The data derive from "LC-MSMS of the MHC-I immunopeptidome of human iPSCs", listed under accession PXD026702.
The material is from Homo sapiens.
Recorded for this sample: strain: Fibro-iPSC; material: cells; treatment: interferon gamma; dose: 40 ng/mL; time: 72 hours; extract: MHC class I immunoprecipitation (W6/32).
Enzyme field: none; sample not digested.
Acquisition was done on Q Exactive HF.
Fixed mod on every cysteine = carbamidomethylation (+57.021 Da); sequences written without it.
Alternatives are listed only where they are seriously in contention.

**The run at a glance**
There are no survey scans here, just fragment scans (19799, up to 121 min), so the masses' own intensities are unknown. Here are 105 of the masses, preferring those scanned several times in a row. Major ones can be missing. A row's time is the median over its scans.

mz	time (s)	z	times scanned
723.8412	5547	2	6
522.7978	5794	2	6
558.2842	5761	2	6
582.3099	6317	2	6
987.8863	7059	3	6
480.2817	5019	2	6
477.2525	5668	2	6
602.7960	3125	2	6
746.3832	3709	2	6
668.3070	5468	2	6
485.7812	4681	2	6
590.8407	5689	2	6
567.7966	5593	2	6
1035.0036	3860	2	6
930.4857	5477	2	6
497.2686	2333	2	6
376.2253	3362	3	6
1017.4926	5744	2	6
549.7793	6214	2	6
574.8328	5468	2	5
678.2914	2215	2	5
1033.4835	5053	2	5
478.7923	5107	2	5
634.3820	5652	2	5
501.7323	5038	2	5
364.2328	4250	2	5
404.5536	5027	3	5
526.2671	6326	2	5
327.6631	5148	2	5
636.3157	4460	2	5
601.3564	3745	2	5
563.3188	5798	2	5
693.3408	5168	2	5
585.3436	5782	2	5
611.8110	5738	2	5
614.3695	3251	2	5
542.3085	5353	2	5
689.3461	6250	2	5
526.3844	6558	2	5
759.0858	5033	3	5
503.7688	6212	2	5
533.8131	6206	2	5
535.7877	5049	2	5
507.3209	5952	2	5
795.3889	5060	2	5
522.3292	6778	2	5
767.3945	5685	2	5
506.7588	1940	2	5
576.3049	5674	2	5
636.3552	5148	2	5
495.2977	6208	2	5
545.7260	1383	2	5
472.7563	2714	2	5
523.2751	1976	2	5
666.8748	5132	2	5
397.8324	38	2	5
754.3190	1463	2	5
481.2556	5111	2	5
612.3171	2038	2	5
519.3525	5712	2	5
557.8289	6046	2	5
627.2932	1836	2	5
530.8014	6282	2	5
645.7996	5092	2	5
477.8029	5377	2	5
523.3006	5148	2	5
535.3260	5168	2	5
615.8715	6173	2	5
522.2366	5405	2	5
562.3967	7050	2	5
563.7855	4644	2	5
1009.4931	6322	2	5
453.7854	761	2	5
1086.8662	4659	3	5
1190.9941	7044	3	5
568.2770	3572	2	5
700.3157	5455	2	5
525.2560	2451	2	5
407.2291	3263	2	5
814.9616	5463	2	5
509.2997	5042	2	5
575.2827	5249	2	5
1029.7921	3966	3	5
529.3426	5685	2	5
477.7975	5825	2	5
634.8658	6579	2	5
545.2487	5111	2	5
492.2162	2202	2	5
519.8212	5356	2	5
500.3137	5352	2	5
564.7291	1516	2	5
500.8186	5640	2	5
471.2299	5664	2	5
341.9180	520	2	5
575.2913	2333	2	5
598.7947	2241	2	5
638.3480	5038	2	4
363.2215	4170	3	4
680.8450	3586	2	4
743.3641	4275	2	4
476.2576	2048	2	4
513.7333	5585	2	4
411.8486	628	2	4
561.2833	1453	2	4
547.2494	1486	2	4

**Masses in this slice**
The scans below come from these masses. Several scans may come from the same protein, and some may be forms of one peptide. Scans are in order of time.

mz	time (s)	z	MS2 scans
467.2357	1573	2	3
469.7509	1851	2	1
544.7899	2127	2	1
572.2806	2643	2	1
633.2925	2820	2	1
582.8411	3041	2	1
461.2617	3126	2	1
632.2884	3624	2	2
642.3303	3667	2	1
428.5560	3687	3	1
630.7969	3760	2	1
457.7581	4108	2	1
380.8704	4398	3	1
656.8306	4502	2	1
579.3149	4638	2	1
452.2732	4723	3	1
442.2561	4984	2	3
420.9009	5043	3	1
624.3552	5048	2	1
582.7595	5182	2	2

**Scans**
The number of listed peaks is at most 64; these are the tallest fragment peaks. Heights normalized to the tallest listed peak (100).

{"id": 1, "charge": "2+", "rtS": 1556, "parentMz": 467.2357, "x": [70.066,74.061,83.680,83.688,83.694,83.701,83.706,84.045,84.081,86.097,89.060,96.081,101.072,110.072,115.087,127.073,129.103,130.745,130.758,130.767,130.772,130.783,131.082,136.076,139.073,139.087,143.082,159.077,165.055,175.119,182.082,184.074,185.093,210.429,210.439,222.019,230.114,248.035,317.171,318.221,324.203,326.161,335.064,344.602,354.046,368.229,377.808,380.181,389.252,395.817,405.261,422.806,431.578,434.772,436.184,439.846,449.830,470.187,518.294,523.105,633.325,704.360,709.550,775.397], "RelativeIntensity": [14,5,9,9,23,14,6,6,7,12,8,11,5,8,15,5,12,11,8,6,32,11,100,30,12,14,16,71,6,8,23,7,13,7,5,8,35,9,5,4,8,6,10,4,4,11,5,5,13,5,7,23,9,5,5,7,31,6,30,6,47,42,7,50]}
Peaks accounted for: 175.119 (y1+), 389.252 (y3+), 518.294 (y4+), 633.325 (y5+), 704.360 (y6+), 775.397 (y7+), 159.077 (b2+), 230.114 (b3+), 131.082 (a2+), 115.087 (internal AA-CO), 143.082 (internal AA), 74.061 (imm(T)), 84.045 (imm(E-H2O)), 86.097 (imm(L/I))
Best match: SAAADETLR - 99%

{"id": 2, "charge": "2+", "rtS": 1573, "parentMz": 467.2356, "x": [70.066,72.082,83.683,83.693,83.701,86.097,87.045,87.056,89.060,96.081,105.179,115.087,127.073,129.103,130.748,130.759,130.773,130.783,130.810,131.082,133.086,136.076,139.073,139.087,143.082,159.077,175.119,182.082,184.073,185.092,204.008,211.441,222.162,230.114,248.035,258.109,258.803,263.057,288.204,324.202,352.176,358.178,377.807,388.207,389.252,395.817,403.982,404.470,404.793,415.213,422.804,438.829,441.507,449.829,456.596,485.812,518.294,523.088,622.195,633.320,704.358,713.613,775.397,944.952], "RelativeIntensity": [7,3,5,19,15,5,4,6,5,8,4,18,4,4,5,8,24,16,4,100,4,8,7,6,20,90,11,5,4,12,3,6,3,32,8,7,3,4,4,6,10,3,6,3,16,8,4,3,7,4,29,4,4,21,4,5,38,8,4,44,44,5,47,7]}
The same precursor as scan 1 and at about the same time. Shared peaks include that scan's b2+, b3+, y1+, y3+, y4+, y5+, y6+ and y7+.
Peaks accounted for: 175.119 (y1+), 288.204 (y2+), 389.252 (y3+), 518.294 (y4+), 633.320 (y5+), 704.358 (y6+), 775.397 (y7+), 159.077 (b2+), 230.114 (b3+), 131.082 (a2+), 115.087 (internal AA-CO), 143.082 (internal AA), 258.109 (internal AAD), 86.097 (imm(L/I))
Best match: SAAADETLR - 99%

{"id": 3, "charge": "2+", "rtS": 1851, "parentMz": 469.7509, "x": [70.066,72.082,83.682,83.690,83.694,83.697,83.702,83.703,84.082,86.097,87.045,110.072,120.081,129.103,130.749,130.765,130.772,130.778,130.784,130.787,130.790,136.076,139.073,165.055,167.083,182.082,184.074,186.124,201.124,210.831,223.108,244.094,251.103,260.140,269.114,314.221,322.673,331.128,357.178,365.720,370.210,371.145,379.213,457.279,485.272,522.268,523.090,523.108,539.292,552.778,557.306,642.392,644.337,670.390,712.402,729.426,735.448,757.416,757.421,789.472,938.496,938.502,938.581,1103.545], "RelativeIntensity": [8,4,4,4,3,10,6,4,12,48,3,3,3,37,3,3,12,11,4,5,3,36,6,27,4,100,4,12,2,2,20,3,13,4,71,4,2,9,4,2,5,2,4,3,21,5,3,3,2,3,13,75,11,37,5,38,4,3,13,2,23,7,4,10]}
Peaks accounted for: 182.082 (y1+), 269.114 (y2+), 186.124 (b2+), 314.221 (b3+), 557.306 (b6+), 670.390 (b7+), 757.421 (b8+), 379.213 (b8++), 251.103 (y2-H2O+), 539.292 (b6-H2O+), 370.210 (b8-H2O++), 642.392 (a7+), 729.426 (a8+), 938.496 (precursor+), 201.124 (internal IS), 244.094 (internal GDA), 357.178 (internal GDAI), 84.082 (imm(K-NH3)), 86.097 (imm(L/I)), 136.076 (imm(Y))
Best match: GKKGDAISY - 99%

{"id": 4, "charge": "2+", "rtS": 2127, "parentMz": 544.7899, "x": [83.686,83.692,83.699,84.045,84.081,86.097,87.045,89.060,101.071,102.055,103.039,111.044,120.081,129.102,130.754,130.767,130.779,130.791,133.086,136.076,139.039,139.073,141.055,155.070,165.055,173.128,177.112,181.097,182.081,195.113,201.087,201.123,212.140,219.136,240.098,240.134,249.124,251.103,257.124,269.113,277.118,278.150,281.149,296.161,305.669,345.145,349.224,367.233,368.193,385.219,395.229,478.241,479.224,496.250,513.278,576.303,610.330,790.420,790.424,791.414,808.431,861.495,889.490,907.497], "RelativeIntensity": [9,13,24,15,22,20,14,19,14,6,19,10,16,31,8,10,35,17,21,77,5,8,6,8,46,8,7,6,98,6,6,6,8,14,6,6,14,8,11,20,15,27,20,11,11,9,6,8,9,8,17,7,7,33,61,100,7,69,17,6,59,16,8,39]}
Peaks accounted for: 182.081 (y1+), 281.149 (y2+), 576.303 (y5+), 385.219 (b3+), 513.278 (b4+), 610.330 (b5+), 305.669 (b5++), 808.431 (b7+), 907.497 (b8+), 240.134 (b2-NH3+), 368.193 (b3-NH3+), 496.250 (b4-NH3+), 790.420 (b7-H2O+), 889.490 (b8-H2O+), 173.128 (internal TV-CO), 195.113 (internal PP), 201.123 (internal TV), 257.124 (internal QQ), 278.150 (internal PPT-H2O), 296.161 (internal PPT), 395.229 (internal PPTV), 84.045 (imm(Q-NH3)), 84.081 (imm(K-NH3)), 101.071 (imm(Q)), 136.076 (imm(Y))
Best match: KQQQPPTVY - 99%

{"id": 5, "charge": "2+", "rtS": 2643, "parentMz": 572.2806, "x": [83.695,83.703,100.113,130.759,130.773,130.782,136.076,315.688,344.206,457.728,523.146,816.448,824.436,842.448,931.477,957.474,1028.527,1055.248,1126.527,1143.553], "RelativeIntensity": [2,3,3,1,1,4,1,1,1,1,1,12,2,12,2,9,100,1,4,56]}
Peaks accounted for: 344.206 (y5++), 816.448 (y6+), 931.477 (y7+), 1028.527 (y8+), 457.728 (y7-NH3++), 1143.553 (precursor+)
Best match: DPDEVARRW - 99%

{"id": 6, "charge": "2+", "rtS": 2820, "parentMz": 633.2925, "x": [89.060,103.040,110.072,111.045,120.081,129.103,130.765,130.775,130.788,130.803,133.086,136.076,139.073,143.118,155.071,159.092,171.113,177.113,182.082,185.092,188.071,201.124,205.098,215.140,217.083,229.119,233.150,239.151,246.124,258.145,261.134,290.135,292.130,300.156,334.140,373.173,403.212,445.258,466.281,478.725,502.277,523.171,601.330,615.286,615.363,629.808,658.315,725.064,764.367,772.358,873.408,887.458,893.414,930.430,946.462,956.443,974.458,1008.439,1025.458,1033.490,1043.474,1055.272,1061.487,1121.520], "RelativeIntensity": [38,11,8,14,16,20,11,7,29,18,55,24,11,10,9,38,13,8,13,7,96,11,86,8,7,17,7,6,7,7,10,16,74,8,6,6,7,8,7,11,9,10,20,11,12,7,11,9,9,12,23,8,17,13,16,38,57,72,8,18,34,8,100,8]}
Peaks accounted for: 205.098 (y1+), 292.130 (y2+), 764.367 (y7+), 893.414 (y8+), 1008.439 (y9+), 1121.520 (y10+), 258.145 (b3+), 373.173 (b4+), 658.315 (b6+), 772.358 (b8+), 873.408 (b9+), 974.458 (b10+), 1061.487 (b11+), 956.443 (b10-H2O+), 478.725 (b10-H2O++), 1043.474 (b11-H2O+), 946.462 (a10+), 1033.490 (a11+), 143.118 (internal GI-CO), 171.113 (internal GI), 201.124 (internal ID-CO), 229.119 (internal ID), 290.135 (internal TTS), 159.092 (imm(W))
Best match: SGIDERGGTTSW - 99%

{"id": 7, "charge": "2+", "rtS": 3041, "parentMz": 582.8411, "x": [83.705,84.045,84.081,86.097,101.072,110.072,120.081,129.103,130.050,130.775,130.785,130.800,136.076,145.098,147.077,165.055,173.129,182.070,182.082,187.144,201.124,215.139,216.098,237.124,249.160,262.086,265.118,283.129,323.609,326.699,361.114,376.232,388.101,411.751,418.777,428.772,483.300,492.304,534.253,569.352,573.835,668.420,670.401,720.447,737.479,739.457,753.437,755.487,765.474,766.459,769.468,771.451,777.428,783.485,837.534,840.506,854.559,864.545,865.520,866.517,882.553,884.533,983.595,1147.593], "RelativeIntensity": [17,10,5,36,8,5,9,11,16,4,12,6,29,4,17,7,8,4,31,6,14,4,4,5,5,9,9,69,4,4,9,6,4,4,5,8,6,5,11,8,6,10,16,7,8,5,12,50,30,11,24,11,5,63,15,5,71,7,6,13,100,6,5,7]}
Peaks accounted for: 182.082 (y1+), 283.129 (y2+), 569.352 (b5+), 670.401 (b6+), 783.485 (b7+), 882.553 (b8+), 983.595 (b9+), 492.304 (b9++), 265.118 (y2-H2O+), 326.699 (b6-H2O++), 765.474 (b7-H2O+), 766.459 (b7-NH3+), 864.545 (b8-H2O+), 865.520 (b8-NH3+), 483.300 (b9-H2O++), 755.487 (a7+), 854.559 (a8+), 573.835 (precursor-H2O++), 173.129 (internal VT-CO), 187.144 (internal TL-CO), 201.124 (internal VT), 215.139 (internal TL), 216.098 (internal NT), 84.081 (imm(K-NH3)), 86.097 (imm(L/I)), 136.076 (imm(Y))
Best match: RKGINTLVTY - 99%

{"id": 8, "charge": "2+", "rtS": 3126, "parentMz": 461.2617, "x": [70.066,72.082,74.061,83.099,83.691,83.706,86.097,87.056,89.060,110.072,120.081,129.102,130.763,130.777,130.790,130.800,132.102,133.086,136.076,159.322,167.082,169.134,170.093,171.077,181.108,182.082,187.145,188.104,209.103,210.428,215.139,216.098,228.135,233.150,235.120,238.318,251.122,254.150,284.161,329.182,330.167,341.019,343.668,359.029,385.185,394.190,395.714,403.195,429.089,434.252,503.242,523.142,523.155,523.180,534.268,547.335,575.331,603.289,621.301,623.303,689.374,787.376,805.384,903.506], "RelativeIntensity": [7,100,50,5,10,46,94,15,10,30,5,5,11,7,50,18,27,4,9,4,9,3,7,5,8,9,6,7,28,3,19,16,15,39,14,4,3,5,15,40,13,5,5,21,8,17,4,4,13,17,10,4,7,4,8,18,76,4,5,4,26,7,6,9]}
Peaks accounted for: 132.102 (y1+), 233.150 (y2+), 209.103 (b2+), 575.331 (b6+), 689.374 (b7+), 395.714 (b8++), 215.139 (y2-H2O+), 329.182 (y3-H2O+), 330.167 (y3-NH3+), 181.108 (a2+), 547.335 (a6+), 188.104 (internal NT-CO), 216.098 (internal NT), 228.135 (internal IN), 254.150 (internal GPV), 70.066 (imm(P)), 72.082 (imm(V)), 74.061 (imm(T)), 86.097 (imm(L/I)), 87.056 (imm(N)), 110.072 (imm(H))
Best match: HAGPVINTL - 98%

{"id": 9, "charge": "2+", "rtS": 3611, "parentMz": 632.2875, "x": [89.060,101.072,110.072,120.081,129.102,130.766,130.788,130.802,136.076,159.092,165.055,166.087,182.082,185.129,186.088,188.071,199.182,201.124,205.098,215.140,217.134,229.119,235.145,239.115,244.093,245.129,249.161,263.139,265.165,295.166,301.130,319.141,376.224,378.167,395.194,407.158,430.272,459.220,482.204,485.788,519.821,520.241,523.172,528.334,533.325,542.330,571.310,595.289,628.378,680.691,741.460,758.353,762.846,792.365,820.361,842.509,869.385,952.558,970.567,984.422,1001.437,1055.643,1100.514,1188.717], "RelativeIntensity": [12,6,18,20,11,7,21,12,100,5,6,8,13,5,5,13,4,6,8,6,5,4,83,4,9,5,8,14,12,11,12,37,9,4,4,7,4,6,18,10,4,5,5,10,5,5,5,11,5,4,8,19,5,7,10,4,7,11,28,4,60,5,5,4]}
Peaks accounted for: 182.082 (y1+), 319.141 (y2+), 482.204 (y3+), 595.289 (y4+), 758.353 (y5+), 1001.437 (y7+), 1100.514 (y8+), 263.139 (b2+), 378.167 (b3+), 301.130 (y2-H2O+), 869.385 (y6-NH3+), 984.422 (y7-NH3+), 245.129 (b2-H2O+), 235.145 (a2+), 244.093 (internal DQ), 407.158 (internal DQY), 520.241 (internal DQYL), 101.072 (imm(Q)), 110.072 (imm(H)), 136.076 (imm(Y))
Best match: YVDQYLYHY - 99%

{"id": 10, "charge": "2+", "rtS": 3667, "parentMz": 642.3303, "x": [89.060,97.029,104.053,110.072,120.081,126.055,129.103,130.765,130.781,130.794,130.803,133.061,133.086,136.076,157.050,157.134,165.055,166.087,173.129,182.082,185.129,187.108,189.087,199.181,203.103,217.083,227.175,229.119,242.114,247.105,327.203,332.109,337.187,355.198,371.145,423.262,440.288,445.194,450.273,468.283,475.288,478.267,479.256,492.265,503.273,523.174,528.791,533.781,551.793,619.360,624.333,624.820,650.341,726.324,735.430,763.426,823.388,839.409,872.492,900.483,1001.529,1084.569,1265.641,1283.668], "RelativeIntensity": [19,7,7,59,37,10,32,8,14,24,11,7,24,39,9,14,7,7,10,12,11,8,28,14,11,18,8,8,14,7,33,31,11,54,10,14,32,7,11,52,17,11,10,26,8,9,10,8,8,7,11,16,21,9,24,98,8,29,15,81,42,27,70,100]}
Peaks accounted for: 182.082 (y1+), 503.273 (b4+), 650.341 (b5+), 763.426 (b6+), 900.483 (b7+), 1001.529 (b8+), 551.793 (b9++), 492.265 (b8-H2O++), 1084.569 (b9-H2O+), 735.430 (a6+), 872.492 (a7+), 110.072 (imm(H)), 120.081 (imm(F)), 136.076 (imm(Y))
Best match: RQAFFLHTTY - 99%

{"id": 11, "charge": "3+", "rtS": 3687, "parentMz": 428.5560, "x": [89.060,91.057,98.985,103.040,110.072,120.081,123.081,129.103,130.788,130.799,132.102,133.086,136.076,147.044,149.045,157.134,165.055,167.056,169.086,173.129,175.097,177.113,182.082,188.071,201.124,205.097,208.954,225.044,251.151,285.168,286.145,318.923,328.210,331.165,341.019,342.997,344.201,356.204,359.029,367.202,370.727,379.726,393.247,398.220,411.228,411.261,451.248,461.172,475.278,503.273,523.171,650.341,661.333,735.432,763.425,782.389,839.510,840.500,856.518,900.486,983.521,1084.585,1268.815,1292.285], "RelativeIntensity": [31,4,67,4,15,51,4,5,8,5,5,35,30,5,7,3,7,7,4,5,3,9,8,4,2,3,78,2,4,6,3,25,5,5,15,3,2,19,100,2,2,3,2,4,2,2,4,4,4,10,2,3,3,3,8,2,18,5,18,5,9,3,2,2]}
The same neutral mass as scan 10, in a different charge state and at about the same time. Recurring here: that scan's b4+, b5+, b6+, b7+ and y1+.
Peaks accounted for: 182.082 (y1+), 285.168 (b2+), 356.204 (b3+), 503.273 (b4+), 650.341 (b5+), 763.425 (b6+), 900.486 (b7+), 983.521 (b8-H2O+), 328.210 (a3+), 475.278 (a4+), 735.432 (a6+), 398.220 (internal FLH), 110.072 (imm(H)), 120.081 (imm(F)), 136.076 (imm(Y))
Best match: RQAFFLHTTY - 99%

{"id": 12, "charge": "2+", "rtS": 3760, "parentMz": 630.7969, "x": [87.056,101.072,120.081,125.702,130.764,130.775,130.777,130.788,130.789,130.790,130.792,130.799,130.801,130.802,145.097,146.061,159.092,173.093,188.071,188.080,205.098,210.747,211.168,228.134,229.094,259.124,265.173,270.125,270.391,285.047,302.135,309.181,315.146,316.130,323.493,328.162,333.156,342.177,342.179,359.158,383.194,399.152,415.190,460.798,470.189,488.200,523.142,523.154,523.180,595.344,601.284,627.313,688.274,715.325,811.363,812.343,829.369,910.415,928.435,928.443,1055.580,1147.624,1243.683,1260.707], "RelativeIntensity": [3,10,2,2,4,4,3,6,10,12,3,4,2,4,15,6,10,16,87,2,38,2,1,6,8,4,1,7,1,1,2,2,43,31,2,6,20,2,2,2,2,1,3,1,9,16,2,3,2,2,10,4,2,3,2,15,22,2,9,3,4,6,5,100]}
Peaks accounted for: 205.098 (y1+), 333.156 (y2+), 173.093 (b2+), 302.135 (b3+), 359.158 (b4+), 488.200 (b5+), 601.284 (b6+), 715.325 (b7+), 829.369 (b8+), 928.435 (b9+), 315.146 (y2-H2O+), 316.130 (y2-NH3+), 470.189 (b5-H2O+), 811.363 (b8-H2O+), 812.343 (b8-NH3+), 145.097 (a2+), 328.162 (internal NNV), 342.179 (internal INN), 87.056 (imm(N)), 101.072 (imm(Q)), 159.092 (imm(W))
Best match: TAEGEINNVQW - 99%

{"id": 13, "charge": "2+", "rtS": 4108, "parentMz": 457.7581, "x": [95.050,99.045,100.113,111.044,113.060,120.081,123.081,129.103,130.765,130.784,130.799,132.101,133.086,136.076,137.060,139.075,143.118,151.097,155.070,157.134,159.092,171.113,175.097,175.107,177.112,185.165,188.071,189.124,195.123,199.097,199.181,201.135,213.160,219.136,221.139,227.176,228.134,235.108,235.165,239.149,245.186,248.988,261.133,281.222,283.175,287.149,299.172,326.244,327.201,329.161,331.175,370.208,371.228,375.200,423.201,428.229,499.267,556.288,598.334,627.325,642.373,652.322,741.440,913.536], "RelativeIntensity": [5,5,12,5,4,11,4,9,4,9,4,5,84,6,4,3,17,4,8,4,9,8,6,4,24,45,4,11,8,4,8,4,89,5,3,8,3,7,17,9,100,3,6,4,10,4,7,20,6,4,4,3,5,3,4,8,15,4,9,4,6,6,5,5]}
Peaks accounted for: 189.124 (y2+), 171.113 (b2+), 428.229 (b4+), 499.267 (b5+), 598.334 (b6+), 299.172 (y3-H2O+), 143.118 (a2+), 159.092 (imm(W))
Best match: AVWAAVQAV - 90%

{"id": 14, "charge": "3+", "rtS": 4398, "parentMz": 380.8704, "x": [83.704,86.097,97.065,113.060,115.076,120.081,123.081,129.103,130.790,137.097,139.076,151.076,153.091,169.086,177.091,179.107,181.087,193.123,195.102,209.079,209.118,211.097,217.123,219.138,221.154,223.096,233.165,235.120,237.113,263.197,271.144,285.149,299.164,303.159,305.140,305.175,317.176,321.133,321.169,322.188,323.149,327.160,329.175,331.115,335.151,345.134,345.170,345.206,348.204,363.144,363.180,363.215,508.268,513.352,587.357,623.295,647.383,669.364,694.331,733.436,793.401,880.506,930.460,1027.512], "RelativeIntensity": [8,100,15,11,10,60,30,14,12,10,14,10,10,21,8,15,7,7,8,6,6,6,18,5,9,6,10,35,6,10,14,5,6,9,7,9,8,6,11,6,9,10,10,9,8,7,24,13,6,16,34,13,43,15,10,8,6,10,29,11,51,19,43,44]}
Peaks accounted for: 508.268 (y3+), 623.295 (y4+), 694.331 (y5+), 793.401 (y6+), 930.460 (y7+), 1027.512 (y8+), 348.204 (b3+), 317.176 (b6++), 86.097 (imm(L/I)), 120.081 (imm(F))
Best match: LPHVADFRW - 99%

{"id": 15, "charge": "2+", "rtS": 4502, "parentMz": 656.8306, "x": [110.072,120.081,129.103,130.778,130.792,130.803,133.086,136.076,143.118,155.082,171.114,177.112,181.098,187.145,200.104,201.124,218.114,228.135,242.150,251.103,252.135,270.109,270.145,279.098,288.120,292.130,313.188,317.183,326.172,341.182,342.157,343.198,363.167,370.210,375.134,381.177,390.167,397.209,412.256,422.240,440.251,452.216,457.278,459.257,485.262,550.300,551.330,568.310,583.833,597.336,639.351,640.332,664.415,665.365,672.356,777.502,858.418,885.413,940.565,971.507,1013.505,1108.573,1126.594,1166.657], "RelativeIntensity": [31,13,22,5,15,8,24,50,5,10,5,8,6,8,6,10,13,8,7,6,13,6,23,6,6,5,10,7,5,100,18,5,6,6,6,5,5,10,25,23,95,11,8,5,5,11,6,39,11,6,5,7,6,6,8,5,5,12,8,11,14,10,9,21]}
Peaks accounted for: 342.157 (y2+), 885.413 (y7+), 1013.505 (y8+), 1126.594 (y9+), 858.418 (b8+), 971.507 (b9+), 1108.573 (b10+), 110.072 (imm(H))
Best match: DALKDSDLLHW - 90%

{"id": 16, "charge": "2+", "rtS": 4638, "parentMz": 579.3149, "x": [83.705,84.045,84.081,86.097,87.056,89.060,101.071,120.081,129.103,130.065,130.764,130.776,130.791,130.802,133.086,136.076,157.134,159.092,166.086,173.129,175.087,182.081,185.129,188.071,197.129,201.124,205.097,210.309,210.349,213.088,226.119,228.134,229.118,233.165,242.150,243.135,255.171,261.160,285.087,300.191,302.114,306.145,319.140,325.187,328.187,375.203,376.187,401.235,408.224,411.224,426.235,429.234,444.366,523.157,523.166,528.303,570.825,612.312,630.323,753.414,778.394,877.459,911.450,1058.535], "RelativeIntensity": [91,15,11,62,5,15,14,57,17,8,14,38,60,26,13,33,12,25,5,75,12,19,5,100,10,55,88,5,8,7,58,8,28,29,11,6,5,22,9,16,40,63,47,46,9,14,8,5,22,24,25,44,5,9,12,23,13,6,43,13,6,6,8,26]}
Peaks accounted for: 205.097 (y1+), 306.145 (y2+), 630.323 (y5+), 201.124 (b2+), 300.191 (b3+), 429.234 (b4+), 528.303 (b5+), 753.414 (b7+), 612.312 (y5-H2O+), 411.224 (b4-H2O+), 173.129 (a2+), 325.187 (internal VPQ), 328.187 (internal VVE), 426.235 (internal PQVT), 84.045 (imm(E-H2O)), 101.071 (imm(Q)), 159.092 (imm(W))
Best match: TVVEVPQVTW - 99%

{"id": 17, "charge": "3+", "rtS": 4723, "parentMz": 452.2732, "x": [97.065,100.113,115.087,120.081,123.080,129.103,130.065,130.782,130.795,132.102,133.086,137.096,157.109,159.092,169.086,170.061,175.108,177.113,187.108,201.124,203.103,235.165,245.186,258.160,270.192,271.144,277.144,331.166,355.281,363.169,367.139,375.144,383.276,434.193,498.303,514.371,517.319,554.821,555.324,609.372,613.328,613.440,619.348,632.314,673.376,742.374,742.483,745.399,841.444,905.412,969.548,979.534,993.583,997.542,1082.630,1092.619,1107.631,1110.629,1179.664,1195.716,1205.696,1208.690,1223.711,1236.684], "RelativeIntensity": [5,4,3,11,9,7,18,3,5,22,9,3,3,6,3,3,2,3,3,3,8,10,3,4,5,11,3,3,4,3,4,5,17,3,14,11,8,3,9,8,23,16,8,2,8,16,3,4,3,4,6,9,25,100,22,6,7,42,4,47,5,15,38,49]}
Peaks accounted for: 132.102 (y1+), 245.186 (y2+), 514.371 (y4+), 613.440 (y5+), 742.483 (y6+), 270.192 (b2+), 383.276 (b3+), 498.303 (b4+), 613.328 (b5+), 742.374 (b6+), 841.444 (b7+), 997.542 (b8+), 1110.629 (b9+), 1223.711 (b10+), 979.534 (b8-H2O+), 1092.619 (b9-H2O+), 1205.696 (b10-H2O+), 355.281 (a3+), 969.548 (a8+), 1082.630 (a9+), 1195.716 (a10+)
Best match: RLIDDEVRILI - 99%

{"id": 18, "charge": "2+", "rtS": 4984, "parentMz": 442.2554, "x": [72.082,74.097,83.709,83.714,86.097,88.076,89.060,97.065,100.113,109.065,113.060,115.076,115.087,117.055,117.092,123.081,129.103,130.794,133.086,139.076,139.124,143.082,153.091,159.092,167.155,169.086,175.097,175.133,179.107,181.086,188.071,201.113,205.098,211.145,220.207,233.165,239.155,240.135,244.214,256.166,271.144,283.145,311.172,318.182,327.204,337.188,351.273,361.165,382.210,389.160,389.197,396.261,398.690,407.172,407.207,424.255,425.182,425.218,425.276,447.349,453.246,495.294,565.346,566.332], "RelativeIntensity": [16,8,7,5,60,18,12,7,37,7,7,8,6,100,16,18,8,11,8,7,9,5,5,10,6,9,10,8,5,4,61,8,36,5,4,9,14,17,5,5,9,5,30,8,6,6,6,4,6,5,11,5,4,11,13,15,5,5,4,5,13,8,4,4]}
Peaks accounted for: 205.098 (y1+), 318.182 (y2+), 143.082 (b2+), 256.166 (b3+), 424.255 (b5+), 495.294 (b6+), 566.332 (b7+), 115.087 (a2+), 396.261 (a5+), 86.097 (imm(L/I)), 159.092 (imm(W))
Best match: AALPAAALW - 99%

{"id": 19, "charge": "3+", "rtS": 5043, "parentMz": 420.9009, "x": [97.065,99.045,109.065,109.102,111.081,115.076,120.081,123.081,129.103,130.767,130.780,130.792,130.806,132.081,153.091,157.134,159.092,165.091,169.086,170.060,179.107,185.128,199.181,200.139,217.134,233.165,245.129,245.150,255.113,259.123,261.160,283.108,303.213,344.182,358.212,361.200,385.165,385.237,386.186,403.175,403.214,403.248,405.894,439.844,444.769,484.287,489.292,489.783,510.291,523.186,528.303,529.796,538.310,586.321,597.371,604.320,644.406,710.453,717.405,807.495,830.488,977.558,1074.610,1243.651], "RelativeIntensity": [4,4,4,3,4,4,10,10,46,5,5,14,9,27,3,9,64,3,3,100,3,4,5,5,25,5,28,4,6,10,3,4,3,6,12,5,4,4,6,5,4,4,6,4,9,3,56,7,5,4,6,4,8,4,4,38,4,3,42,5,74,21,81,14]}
Peaks accounted for: 361.200 (y2+), 489.292 (y3+), 245.150 (y3++), 604.320 (y4+), 717.405 (y5+), 830.488 (y6+), 977.558 (y7+), 1074.610 (y8+), 403.214 (a3+), 217.134 (internal PF-CO), 233.165 (internal FL-CO), 245.129 (internal PF), 261.160 (internal FL), 358.212 (internal PFL), 586.321 (internal PFLID), 120.081 (imm(F)), 159.092 (imm(W))
Best match: WPFLIDKRW - 99%

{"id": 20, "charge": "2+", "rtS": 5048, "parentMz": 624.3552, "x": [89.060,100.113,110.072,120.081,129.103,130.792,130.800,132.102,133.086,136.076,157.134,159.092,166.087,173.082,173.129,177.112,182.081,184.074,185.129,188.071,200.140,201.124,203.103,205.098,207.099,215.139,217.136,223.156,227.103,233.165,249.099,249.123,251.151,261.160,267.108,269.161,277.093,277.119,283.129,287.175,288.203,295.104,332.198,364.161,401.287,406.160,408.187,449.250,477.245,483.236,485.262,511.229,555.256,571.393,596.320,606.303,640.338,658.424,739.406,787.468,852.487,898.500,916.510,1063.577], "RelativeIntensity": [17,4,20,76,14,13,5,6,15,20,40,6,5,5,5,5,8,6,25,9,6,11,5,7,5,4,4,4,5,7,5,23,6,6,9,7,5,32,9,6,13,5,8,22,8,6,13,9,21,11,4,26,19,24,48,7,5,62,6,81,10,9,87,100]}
Peaks accounted for: 132.102 (y1+), 288.203 (y2+), 401.287 (y3+), 571.393 (y5+), 658.424 (y6+), 787.468 (y7+), 916.510 (y8+), 1063.577 (y9+), 185.129 (b2+), 332.198 (b3+), 898.500 (y8-H2O+), 157.134 (a2+), 233.165 (internal LF-CO), 249.123 (internal FE-CO), 261.160 (internal LF), 277.119 (internal FE), 406.160 (internal FEE), 120.081 (imm(F))
Best match: ALFEESGLIRI - 99%

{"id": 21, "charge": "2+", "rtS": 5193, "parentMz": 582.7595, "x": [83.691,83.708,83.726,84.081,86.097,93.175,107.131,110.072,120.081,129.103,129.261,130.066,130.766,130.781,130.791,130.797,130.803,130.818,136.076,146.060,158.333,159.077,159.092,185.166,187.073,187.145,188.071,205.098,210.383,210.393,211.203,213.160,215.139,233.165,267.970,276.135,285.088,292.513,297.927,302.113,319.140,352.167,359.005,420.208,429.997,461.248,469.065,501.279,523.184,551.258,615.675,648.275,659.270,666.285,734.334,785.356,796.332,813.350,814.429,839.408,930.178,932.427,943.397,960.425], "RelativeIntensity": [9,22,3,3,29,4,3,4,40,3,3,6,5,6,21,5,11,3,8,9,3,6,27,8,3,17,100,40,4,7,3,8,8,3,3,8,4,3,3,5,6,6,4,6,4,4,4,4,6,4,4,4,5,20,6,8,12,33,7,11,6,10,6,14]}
Peaks accounted for: 205.098 (y1+), 352.167 (y2+), 187.073 (b2+), 551.258 (b5+), 276.135 (b5++), 666.285 (b6+), 813.350 (b7+), 960.425 (b8+), 648.275 (b6-H2O+), 796.332 (b7-NH3+), 943.397 (b8-NH3+), 159.077 (a2+), 785.356 (a7+), 932.427 (a8+), 86.097 (imm(L/I)), 110.072 (imm(H)), 120.081 (imm(F)), 159.092 (imm(W))
Best match: DALNHDFFW - 99%

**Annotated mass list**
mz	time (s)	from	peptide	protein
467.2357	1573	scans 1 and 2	SAAADETLR	CDC20
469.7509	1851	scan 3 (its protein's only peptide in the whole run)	GKKGDAISY	CACFD1 (rests on one peptide)
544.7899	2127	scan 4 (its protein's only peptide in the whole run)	KQQQPPTVY	CABIN1 (rests on one peptide)
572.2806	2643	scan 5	DPDEVARRW	ETS1 (or a close relative)
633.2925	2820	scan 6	SGIDERGGTTSW	TCF12
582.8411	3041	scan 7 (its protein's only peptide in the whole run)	RKGINTLVTY	COX5A (rests on one peptide)
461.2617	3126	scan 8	HAGPVINTL	CREBBP
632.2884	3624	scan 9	YVDQYLYHY	OCLN
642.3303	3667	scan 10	RQAFFLHTTY	MTA3
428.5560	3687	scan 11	RQAFFLHTTY	MTA3
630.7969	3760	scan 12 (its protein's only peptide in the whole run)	TAEGEINNVQW	DCAF7 (rests on one peptide)
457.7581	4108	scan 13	AVWAAVQAV	ZNF777
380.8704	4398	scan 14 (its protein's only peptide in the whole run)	LPHVADFRW	COMMD5 (rests on one peptide)
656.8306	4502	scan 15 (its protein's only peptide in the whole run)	DALKDSDLLHW	ANAPC5 (rests on one peptide)
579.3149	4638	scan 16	TVVEVPQVTW	VCP
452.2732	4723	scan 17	RLIDDEVRILI	AFG3L2
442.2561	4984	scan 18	AALPAAALW	TAP1
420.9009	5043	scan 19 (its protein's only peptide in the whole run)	WPFLIDKRW	MAT2B (rests on one peptide)
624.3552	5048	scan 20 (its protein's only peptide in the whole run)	ALFEESGLIRI	CELSR3 (rests on one peptide)
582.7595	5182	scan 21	DALNHDFFW	CDK9